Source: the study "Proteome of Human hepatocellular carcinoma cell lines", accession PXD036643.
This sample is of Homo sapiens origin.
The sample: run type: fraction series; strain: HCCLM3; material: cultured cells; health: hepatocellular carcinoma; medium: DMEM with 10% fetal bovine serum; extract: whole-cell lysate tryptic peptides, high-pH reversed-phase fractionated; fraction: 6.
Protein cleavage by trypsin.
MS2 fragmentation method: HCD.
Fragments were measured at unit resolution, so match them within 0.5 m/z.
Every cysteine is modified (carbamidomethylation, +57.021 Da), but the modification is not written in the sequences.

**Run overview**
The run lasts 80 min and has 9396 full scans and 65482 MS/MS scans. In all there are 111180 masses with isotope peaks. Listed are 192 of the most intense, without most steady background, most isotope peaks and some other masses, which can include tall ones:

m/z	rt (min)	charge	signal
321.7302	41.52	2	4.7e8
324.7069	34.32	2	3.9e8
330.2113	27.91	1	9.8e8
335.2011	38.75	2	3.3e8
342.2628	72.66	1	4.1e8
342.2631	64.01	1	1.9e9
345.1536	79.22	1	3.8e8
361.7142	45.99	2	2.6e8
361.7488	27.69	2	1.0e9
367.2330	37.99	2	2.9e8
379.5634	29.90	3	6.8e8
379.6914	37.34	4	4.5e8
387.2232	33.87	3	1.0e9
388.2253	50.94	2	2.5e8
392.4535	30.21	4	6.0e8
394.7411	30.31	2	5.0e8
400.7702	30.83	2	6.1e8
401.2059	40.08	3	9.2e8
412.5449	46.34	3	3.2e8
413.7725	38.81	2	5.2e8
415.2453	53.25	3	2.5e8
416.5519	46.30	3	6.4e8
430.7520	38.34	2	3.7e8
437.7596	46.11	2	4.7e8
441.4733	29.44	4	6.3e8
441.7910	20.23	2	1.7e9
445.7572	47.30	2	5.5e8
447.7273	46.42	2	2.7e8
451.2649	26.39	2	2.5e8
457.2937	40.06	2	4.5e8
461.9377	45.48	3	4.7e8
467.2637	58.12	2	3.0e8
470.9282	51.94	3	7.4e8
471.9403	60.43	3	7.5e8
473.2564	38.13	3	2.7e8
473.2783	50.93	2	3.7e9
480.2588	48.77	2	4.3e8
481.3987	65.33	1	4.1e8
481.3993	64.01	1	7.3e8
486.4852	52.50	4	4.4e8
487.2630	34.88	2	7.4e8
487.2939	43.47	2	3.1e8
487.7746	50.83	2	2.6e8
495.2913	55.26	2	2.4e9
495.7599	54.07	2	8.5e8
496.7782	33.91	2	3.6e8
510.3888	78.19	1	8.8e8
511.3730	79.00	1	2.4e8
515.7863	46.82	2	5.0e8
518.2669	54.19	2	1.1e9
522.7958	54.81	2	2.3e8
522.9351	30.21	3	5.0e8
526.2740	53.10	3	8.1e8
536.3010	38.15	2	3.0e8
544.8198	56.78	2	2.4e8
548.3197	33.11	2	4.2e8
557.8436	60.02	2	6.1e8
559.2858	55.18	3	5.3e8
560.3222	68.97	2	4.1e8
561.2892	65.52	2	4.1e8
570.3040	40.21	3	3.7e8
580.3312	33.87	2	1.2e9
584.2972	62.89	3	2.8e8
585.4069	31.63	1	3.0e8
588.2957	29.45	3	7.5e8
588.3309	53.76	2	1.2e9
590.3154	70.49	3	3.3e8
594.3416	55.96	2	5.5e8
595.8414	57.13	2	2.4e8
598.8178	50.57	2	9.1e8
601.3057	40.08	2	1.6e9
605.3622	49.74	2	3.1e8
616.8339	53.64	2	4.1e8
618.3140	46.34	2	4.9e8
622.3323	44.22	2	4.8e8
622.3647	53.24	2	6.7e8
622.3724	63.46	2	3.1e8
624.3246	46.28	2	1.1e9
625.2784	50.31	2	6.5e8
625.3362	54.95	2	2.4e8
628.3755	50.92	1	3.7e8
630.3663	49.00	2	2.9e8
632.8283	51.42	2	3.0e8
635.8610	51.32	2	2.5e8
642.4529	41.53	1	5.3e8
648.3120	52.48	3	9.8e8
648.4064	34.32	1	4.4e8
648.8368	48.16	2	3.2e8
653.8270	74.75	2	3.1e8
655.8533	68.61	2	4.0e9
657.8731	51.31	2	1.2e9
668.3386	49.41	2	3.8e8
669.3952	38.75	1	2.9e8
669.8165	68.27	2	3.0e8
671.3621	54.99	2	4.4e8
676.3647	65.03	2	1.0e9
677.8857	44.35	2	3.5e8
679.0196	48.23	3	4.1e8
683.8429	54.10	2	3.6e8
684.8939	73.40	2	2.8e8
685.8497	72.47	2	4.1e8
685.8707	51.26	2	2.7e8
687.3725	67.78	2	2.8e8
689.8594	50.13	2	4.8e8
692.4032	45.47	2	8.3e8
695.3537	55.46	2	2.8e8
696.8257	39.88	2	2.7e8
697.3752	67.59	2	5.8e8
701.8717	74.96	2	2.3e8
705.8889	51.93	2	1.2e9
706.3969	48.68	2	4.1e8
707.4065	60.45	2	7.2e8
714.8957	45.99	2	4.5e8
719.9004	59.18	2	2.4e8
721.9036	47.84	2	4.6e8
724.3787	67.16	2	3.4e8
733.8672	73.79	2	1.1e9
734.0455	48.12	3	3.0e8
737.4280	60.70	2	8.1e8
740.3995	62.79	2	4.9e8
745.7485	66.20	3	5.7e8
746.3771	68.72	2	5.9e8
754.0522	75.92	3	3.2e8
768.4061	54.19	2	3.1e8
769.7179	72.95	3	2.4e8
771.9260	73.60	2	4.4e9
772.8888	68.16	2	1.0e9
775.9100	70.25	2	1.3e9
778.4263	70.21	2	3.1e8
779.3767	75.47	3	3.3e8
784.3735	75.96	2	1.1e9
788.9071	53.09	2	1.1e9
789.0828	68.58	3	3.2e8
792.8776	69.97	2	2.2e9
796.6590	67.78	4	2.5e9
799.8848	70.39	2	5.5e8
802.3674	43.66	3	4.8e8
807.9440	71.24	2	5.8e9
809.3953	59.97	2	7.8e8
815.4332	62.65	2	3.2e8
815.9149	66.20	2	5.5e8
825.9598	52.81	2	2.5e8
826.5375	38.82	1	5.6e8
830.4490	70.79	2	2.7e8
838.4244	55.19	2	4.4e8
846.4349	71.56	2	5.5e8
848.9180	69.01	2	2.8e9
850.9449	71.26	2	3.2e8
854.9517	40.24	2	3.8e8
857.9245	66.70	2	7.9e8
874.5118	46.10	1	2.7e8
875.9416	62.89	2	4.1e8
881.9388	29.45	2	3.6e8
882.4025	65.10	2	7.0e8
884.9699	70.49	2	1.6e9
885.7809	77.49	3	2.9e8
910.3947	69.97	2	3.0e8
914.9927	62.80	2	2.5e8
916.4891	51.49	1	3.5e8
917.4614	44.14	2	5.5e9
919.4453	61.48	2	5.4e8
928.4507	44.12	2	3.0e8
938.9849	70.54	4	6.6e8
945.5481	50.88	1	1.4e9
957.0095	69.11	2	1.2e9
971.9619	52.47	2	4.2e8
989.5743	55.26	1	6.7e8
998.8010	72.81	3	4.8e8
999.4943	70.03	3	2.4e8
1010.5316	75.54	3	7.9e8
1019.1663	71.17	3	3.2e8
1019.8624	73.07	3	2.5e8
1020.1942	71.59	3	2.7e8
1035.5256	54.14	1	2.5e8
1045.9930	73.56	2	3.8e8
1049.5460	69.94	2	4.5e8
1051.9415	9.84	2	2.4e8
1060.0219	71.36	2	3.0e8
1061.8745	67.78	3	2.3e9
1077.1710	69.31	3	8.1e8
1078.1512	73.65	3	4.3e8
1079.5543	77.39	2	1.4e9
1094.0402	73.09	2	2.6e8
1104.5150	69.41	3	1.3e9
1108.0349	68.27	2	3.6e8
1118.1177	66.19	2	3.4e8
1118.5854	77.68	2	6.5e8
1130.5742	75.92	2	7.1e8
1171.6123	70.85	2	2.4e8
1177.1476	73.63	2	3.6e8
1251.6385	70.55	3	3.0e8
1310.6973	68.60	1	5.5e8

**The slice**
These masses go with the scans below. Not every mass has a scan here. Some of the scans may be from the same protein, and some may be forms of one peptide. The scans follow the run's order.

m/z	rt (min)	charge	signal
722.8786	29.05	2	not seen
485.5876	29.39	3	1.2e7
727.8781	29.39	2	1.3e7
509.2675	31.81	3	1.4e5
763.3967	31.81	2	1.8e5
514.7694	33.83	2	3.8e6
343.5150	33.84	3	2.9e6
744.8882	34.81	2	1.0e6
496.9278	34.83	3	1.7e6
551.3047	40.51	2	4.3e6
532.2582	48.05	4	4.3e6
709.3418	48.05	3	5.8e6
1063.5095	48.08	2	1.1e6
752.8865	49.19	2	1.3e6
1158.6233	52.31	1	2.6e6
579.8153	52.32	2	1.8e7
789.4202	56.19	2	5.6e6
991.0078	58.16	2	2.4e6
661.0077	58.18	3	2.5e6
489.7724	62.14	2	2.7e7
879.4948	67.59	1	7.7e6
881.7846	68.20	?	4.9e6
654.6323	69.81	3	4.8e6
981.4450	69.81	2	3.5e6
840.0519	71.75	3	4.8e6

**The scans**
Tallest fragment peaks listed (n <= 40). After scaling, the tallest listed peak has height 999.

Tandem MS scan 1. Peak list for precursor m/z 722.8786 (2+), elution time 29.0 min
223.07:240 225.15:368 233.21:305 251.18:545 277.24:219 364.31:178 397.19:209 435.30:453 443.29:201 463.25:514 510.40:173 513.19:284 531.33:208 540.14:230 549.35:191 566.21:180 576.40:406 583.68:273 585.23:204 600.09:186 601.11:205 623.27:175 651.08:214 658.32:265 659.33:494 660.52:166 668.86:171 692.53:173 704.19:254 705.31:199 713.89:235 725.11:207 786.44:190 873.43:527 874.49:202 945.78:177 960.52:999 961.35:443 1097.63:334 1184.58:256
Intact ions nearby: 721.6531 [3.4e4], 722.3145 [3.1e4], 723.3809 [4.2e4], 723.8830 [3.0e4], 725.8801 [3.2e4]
Explained peaks:
y4 513.19
y7 786.44
y8 873.43
y9 960.52
y10 1097.63
y10 2+ 549.35
y11 1184.58
b6 659.33
a2 233.21
precursor-H2O 2+ 713.89
b6 isotope 660.52
y8 isotope 874.49
y9 isotope 961.35
Possible identities: {"FISHSSSVSPLQR": "99%"}
Source protein: Zinc finger protein 766 (ZNF766, Q5HY98)

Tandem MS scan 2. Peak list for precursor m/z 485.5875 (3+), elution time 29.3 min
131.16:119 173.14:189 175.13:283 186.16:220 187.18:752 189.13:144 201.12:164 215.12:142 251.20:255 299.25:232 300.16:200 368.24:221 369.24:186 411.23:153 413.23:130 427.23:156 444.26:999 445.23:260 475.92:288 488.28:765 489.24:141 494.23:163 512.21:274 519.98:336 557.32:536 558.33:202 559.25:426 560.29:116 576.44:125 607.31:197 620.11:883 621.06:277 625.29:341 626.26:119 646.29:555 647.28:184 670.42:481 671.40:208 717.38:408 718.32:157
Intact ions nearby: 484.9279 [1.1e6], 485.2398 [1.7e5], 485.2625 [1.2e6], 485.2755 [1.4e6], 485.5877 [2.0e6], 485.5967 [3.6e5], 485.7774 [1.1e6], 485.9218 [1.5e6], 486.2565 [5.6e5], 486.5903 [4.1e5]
Explained peaks:
y1 175.13
y4 488.28
y5 559.25
y6 646.29
y7 717.38
b2 251.20
b3 411.23
b4 512.21
b5 625.29
y3-H2O 413.23
b4-H2O 494.23
b5-H2O 607.31
y4 isotope 489.24
y5 isotope 560.29
b5 isotope 626.26
y6 isotope 647.28
y7 isotope 718.32
Possible identities: {"LHCTILASAGQQR": "99%"}
Source protein: COP9 signalosome complex subunit 4 (COPS4, Q9BT78)

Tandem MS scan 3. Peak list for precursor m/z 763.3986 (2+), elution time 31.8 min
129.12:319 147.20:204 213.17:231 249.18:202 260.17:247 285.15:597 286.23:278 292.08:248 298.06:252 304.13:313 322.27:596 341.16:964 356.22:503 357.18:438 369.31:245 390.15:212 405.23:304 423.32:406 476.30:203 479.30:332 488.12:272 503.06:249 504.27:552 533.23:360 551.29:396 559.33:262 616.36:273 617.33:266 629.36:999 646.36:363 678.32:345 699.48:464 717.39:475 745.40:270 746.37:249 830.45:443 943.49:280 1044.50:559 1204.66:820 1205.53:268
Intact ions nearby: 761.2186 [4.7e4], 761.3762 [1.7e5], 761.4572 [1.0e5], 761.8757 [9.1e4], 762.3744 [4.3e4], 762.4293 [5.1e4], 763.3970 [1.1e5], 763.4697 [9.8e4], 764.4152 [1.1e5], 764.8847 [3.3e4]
Compared with scan 2, this peptide measures about 71.04 Da heavier. Shared peaks include that scan's y4, y5, y6 and y7. Shifted by that mass: that scan's b2 to 322.27 (b3 here).
Explained peaks:
y4 488.12
y5 559.33
y6 646.36
y7 717.39
y8 830.45
y9 943.49
y10 1044.50
y11 1204.66
b3 322.27
b7 2+ 405.23
y2-H2O 285.15
y6-NH3 629.36
b3-H2O 304.13
b6-H2O 678.32
y11 isotope 1205.53
Possible identities: {"ALHCTILASAGQQR": "99%"}
Source protein: COP9 signalosome complex subunit 4 (COPS4, Q9BT78)

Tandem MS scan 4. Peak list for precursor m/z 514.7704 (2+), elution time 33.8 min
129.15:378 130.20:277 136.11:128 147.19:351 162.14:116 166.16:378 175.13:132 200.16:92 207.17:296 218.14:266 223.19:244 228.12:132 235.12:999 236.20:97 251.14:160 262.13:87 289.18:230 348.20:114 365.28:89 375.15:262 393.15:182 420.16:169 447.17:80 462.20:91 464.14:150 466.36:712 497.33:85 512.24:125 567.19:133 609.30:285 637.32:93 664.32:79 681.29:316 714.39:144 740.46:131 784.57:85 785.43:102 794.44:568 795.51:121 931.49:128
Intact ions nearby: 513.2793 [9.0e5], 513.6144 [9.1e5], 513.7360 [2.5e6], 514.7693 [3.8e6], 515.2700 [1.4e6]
Explained peaks:
y1 147.19
y2 218.14
y3 289.18
y4 420.16
y5 567.19
y6 681.29
y7 794.44
y8 931.49
y8 2+ 466.36
b2 235.12
b3 348.20
b4 462.20
b5 609.30
b6 740.46
y1-H2O 129.15
y2-H2O 200.16
y6-NH3 664.32
a2 207.17
y7 isotope 795.51
Possible identities: {"PHINFMAAK": "99%"}
Source protein: Insulin-degrading enzyme (IDE, P14735)

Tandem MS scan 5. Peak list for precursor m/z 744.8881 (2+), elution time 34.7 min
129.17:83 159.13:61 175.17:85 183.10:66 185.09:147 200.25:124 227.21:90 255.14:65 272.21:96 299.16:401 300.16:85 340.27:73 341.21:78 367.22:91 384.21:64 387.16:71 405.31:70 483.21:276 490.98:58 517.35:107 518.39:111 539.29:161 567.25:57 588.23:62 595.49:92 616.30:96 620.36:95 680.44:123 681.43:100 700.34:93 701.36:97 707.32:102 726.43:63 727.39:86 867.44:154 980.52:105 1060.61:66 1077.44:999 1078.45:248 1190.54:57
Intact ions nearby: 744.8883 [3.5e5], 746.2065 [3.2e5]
Explained peaks:
y1 175.17
y2 272.21
y4 483.21
y5 620.36
y6 707.32
y7 867.44
y8 980.52
y8 2+ 490.98
y9 1077.44
y9 2+ 539.29
y10 1190.54
b2 185.09
b3 299.16
y2-NH3 255.14
y9-NH3 1060.61
a4 384.21
y9 isotope 1078.45
Possible identities: {"IANLPLCSHPNPR": "99%"}
Source protein: Spermidine synthase (SRM, P19623)

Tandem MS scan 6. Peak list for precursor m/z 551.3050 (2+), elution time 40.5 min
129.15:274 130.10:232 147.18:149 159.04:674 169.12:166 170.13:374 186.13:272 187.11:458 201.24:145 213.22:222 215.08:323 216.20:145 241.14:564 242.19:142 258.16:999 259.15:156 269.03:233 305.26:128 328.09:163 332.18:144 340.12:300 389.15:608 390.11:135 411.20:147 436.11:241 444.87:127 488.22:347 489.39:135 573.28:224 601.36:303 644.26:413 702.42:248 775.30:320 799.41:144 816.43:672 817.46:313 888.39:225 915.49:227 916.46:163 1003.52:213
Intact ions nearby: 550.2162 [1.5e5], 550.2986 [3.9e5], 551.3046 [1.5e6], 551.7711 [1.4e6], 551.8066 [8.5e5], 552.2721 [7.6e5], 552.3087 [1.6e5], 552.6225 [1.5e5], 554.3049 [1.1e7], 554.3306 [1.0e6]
Explained peaks:
y1 147.18
y3 332.18
y4 389.15
y5 488.22
y6 601.36
y7 702.42
y8 816.43
y9 915.49
y1-H2O 129.15
a2 258.16
y8-NH3 or a8 799.41
y4 isotope 390.11
y5 isotope 489.39
y8 isotope 817.46
y9 isotope 916.46
Possible identities: {"WVNTLVGGQK": "99%"}
Source protein: Insulin-degrading enzyme (IDE, P14735)

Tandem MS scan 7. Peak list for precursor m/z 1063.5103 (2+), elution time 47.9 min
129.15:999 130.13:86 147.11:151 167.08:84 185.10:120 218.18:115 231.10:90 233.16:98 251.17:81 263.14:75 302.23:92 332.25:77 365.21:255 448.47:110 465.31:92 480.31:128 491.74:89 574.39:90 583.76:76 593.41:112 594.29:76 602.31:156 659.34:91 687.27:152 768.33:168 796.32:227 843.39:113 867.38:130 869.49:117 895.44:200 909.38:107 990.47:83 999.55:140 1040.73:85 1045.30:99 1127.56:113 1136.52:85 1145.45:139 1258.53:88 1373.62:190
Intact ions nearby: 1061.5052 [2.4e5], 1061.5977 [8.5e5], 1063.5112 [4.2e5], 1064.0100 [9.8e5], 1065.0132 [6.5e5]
Explained peaks:
y1 147.11
y2 218.18
y3 365.21
y4 480.31
y5 593.41
y7 843.39
y10 1136.52
y15 2+ 869.49
b8 990.47
y1-H2O 129.15
b10-H2O 2+ 583.76
a2 233.16
Possible identities: {"EMKPGFYHGHVSYLDFAK": "90%"}
Source protein: Heparan sulfate 2-O-sulfotransferase 1 (HS2ST1, Q7LGA3)

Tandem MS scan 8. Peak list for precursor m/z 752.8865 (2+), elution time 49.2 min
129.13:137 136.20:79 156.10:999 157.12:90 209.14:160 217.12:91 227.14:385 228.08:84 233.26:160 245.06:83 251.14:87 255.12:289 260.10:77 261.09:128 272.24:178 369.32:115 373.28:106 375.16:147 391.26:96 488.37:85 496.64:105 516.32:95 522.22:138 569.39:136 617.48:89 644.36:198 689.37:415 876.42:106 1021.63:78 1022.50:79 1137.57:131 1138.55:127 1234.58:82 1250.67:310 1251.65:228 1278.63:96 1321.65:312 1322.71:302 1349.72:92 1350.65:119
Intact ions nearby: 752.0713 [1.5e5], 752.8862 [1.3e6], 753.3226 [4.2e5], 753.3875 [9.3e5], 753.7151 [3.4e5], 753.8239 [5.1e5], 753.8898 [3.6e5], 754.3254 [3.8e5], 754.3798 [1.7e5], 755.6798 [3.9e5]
Explained peaks:
y1 156.10
y2 227.14
y10 2+ 617.48
b2 272.24
b3 369.32
b4 516.32
b5 644.36
b10 1278.63
b11 1349.72
y2-H2O 209.14
b2-NH3 255.12
a4 488.37
a9 1137.57
a10 1250.67
imm. Y 136.20
Possible identities: {"DRPFKPYNFLAH": "99%"}
Source protein: Phenylalanine--tRNA ligase alpha subunit (FARSA, Q9Y285)

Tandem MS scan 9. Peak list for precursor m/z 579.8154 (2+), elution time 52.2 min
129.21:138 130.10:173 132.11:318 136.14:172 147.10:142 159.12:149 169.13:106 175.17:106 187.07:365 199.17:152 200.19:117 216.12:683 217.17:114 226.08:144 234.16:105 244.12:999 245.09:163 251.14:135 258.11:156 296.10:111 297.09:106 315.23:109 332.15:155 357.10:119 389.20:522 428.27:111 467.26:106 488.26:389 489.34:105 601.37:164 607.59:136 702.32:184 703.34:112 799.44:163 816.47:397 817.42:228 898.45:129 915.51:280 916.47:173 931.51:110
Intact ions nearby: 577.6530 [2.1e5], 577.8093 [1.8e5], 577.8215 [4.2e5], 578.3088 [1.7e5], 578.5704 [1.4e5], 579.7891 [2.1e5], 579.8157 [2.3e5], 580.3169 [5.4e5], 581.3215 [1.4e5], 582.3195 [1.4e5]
Compared with scan 6, the neutral mass is about 57.02 Da heavier. The peaks in common include scan 6's y1, y3, y4, y5, y6, y7, y8 and y9.
Explained peaks:
y1 147.10
y3 332.15
y4 389.20
y5 488.26
y6 601.37
y7 702.32
y8 816.47
y9 915.51
b2 244.12
y1-NH3 130.10
y2-NH3 258.11
y9-NH3 898.45
b2-H2O 226.08
a2 216.12
a3 or y3-NH3 315.23
y8-NH3 or a8 799.44
imm. W 159.12
y5 isotope 489.34
y8 isotope 817.42
y9 isotope 916.47
Possible identities: {"GWVNTLVGGQK": "99%"}
Source protein: Insulin-degrading enzyme (IDE, P14735)

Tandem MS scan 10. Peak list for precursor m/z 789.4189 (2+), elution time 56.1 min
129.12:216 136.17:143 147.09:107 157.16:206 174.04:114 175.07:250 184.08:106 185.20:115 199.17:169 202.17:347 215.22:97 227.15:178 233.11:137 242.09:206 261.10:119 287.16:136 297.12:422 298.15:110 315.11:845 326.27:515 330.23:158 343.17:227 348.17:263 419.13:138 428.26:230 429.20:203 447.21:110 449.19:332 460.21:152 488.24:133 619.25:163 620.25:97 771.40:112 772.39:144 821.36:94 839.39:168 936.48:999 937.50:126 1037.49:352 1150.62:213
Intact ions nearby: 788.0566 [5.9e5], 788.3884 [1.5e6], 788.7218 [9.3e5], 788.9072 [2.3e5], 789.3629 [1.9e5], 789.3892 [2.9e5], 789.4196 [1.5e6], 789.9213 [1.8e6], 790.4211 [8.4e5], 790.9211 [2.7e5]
Explained peaks:
y1 147.09
y4 449.19
y6 619.25
y8 839.39
y9 936.48
y10 1037.49
y11 1150.62
b2 202.17
b3 315.11
b4 428.26
y1-H2O 129.12
y8-H2O 821.36
b2-H2O 184.08
b3-H2O 297.12
a2 174.04
a3 287.16
imm. Y 136.17
y9 isotope 937.50
Possible identities: {"NSIIITPGYGLCAAK": "99%"}
Source protein: NAD(P) transhydrogenase, mitochondrial (NNT, Q13423)

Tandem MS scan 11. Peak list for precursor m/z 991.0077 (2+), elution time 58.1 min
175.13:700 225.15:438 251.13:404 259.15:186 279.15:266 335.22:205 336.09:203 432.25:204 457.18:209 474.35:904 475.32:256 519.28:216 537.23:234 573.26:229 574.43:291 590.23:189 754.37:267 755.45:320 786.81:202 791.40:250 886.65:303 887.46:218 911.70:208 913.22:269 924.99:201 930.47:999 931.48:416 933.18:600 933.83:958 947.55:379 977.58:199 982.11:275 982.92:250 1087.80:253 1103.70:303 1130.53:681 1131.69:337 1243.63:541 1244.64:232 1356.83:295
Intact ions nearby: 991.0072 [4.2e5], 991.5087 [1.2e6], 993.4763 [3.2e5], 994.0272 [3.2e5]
Explained peaks:
y1 175.13
y4 474.35
y8 947.55
y10 2+ 574.43
y17 2+ 933.83
b2 279.15
b5 537.23
b14 2+ 754.37
y2-NH3 259.15
y12-NH3 1356.83
b4-H2O 432.25
b5-H2O 519.28
b6-H2O 590.23
a2 251.13
precursor-H2O 2+ 982.11
y4 isotope 475.32
Possible identities: {"DYGNSALLSLPGYRPTTR": "99%"}
Source protein: Nuclear mitotic apparatus protein 1 (NUMA1, Q14980)

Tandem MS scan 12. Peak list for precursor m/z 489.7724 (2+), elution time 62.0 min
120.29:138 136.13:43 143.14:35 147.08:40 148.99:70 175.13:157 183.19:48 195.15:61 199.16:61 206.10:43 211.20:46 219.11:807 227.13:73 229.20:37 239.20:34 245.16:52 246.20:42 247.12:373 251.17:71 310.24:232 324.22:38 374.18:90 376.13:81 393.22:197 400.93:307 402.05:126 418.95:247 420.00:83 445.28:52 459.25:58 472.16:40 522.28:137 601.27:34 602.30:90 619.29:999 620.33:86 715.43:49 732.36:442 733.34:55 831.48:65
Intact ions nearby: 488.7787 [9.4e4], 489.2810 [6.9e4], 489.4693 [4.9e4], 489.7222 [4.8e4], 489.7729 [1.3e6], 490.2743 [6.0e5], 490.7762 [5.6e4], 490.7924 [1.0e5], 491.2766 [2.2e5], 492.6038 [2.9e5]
Explained peaks:
y1 175.13
y3 393.22
y4 522.28
y5 619.29
y5 2+ 310.24
y6 732.36
y7 831.48
b2 247.12
b6 733.34
y3-NH3 376.13
y5-H2O 601.27
y5-NH3 602.30
a2 219.11
y5 isotope 620.33
Possible identities: {"FVLPEFAR": "99%"}
Source protein: Spermidine synthase (SRM, P19623)

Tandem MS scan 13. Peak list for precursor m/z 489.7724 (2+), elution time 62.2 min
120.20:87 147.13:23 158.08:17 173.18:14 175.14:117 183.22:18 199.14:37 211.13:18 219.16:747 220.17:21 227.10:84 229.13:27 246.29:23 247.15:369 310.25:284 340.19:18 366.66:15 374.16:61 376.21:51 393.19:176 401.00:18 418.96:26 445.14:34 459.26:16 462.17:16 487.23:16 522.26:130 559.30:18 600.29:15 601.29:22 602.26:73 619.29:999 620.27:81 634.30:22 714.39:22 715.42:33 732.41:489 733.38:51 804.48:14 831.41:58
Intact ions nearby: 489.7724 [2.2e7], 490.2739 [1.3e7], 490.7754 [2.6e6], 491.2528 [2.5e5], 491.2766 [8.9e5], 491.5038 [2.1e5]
The same precursor as scan 12 and at about the same time. The peaks in common include scan 12's b6, y1, y3, y4, y5, y5 2+, y6 and y7.
Explained peaks:
y1 175.14
y2 246.29
y3 393.19
y4 522.26
y5 619.29
y5 2+ 310.25
y6 732.41
y7 831.41
b2 247.15
b6 733.38
y3-NH3 376.21
y5-H2O 601.29
y5-NH3 602.26
y6-H2O 714.39
a2 219.16
y5 isotope 620.27
Possible identities: {"FVLPEFAR": "99%"}
Source protein: Spermidine synthase (SRM, P19623)

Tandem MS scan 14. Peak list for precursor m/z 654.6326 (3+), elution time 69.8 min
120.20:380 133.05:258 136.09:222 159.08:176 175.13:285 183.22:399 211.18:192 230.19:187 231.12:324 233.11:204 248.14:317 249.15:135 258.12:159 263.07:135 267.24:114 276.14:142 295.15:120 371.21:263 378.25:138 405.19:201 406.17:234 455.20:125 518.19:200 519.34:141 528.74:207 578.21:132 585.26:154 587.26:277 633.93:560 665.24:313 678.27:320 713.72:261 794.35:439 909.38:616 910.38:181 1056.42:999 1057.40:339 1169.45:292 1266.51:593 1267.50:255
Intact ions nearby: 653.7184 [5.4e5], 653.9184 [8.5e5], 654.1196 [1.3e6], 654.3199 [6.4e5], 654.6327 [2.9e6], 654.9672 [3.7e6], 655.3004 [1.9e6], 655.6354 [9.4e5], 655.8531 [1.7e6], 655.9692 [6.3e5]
Explained peaks:
y1 175.13
y4 578.21
y5 665.24
y6 794.35
y7 909.38
y7 2+ 455.20
y8 1056.42
y8 2+ 528.74
y9 1169.45
y10 1266.51
y10 2+ 633.93
y11 2+ 713.72
b2 276.14
b2-H2O 258.12
b3-H2O 405.19
b3-NH3 406.17
b5-H2O 678.27
a2 248.14
b8-H2O 2+ or b4-H2O 518.19
y9 2+ or b9 2+ 585.26
imm. F 120.20
y7 isotope 910.38
y8 isotope 1057.40
y10 isotope 1267.50
Possible identities: {"QFFLCPLFDESCKDR": "99%"}
Source protein: Insulin-degrading enzyme (IDE, P14735)

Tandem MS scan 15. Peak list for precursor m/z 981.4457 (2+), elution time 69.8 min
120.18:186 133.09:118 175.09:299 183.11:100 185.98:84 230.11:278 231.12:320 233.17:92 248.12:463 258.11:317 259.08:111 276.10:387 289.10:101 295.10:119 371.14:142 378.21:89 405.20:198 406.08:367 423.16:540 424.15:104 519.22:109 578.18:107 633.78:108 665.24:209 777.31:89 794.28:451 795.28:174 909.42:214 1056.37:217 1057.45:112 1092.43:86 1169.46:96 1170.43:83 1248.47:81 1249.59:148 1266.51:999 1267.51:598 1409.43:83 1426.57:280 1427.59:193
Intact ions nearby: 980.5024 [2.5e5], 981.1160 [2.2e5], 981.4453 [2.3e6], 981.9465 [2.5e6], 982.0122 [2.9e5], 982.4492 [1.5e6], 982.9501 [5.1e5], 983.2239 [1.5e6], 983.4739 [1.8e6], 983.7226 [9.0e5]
Same neutral mass as scan 14, in a different charge state and at about the same time. Recurring here: that scan's y4, y5, y6, y7, y8, y9, y10 and y10 2+.
Explained peaks:
y1 175.09
y4 578.18
y5 665.24
y6 794.28
y7 909.42
y8 1056.37
y9 1169.46
y10 1266.51
y10 2+ 633.78
y11 1426.57
b2 276.10
b3 423.16
y6-NH3 777.31
y10-H2O 1248.47
y10-NH3 1249.59
b2-H2O 258.11
b3-H2O 405.20
b3-NH3 406.08
b4-NH3 519.22
a2 248.12
imm. F 120.18
b3 isotope 424.15
y6 isotope 795.28
y8 isotope 1057.45
y9 isotope 1170.43
y10 isotope 1267.51
y11 isotope 1427.59
Possible identities: {"QFFLCPLFDESCKDR": "99%"}
Source protein: Insulin-degrading enzyme (IDE, P14735)

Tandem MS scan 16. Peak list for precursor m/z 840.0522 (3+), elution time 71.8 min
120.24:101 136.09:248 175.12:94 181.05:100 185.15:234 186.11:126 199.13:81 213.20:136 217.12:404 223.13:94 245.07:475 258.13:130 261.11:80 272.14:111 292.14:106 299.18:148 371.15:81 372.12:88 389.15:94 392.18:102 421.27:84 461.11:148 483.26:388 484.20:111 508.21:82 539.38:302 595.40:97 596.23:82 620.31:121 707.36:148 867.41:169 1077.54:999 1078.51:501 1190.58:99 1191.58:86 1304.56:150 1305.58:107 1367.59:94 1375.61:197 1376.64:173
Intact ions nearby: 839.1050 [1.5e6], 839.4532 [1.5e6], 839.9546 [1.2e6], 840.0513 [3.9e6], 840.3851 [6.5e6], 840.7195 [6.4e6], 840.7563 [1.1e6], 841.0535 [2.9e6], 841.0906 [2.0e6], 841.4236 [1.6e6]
Relative to scan 5, the neutral mass is about 1029.37 Da heavier. Shared peaks include that scan's y2, y4, y5, y6, y7, y9, y9 2+ and y10.
Explained peaks:
y1 175.12
y2 272.14
y4 483.26
y5 620.31
y6 707.36
y7 867.41
y9 1077.54
y9 2+ 539.38
y10 1190.58
y11 1304.56
y12 1375.61
b2 245.07
b3 392.18
b4-H2O 461.11
a2 217.12
imm. F 120.24
imm. Y 136.09
y4 isotope 484.20
y9 isotope 1078.51
y10 isotope 1191.58
y11 isotope 1305.58
y12 isotope 1376.64
Possible identities: {"DEFSYQEMIANLPLCSHPNPR": "99%"}
Source protein: Spermidine synthase (SRM, P19623)

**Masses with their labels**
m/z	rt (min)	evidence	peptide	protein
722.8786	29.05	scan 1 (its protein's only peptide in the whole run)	FISHSSSVSPLQR	ZNF766 (rests on one peptide)
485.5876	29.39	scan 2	LHCTILASAGQQR	COPS4
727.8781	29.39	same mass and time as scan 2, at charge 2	LHCTILASAGQQR	COPS4
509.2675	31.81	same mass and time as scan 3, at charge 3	ALHCTILASAGQQR	COPS4
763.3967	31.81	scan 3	ALHCTILASAGQQR	COPS4
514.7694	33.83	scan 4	PHINFMAAK	IDE
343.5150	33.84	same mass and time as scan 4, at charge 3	PHINFMAAK	IDE
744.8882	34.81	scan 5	IANLPLCSHPNPR	SRM
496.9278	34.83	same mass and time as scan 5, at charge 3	IANLPLCSHPNPR	SRM
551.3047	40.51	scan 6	WVNTLVGGQK	IDE
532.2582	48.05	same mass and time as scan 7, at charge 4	EMKPGFYHGHVSYLDFAK	HS2ST1
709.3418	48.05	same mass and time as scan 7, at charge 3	EMKPGFYHGHVSYLDFAK	HS2ST1
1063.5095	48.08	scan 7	EMKPGFYHGHVSYLDFAK	HS2ST1
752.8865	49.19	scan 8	DRPFKPYNFLAH	FARSA
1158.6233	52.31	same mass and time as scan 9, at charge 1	GWVNTLVGGQK	IDE
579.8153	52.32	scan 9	GWVNTLVGGQK	IDE
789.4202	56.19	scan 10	NSIIITPGYGLCAAK	NNT
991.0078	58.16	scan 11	DYGNSALLSLPGYRPTTR	NUMA1
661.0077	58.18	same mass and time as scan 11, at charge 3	DYGNSALLSLPGYRPTTR	NUMA1
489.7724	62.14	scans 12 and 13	FVLPEFAR	SRM
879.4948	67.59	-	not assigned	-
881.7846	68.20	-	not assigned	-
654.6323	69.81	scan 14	QFFLCPLFDESCKDR	IDE
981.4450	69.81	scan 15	QFFLCPLFDESCKDR	IDE
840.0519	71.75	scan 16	DEFSYQEMIANLPLCSHPNPR	SRM

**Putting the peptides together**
- Scans 2 and 3: 2 peptides of COP9 signalosome complex subunit 4 (COPS4, Q9BT78). These scans cover residues 229-242 of its 406 residues.
- Scans 4, 6, 9, 14 and 15: 4 peptides of Insulin-degrading enzyme (IDE, P14735). These scans cover residues 167-181, 354-364 and 1010-1018 of its 1019 residues.
- Scans 5, 12, 13 and 16: 3 peptides of Spermidine synthase (SRM, P19623). These scans cover residues 75-95 and 288-295 of its 302 residues.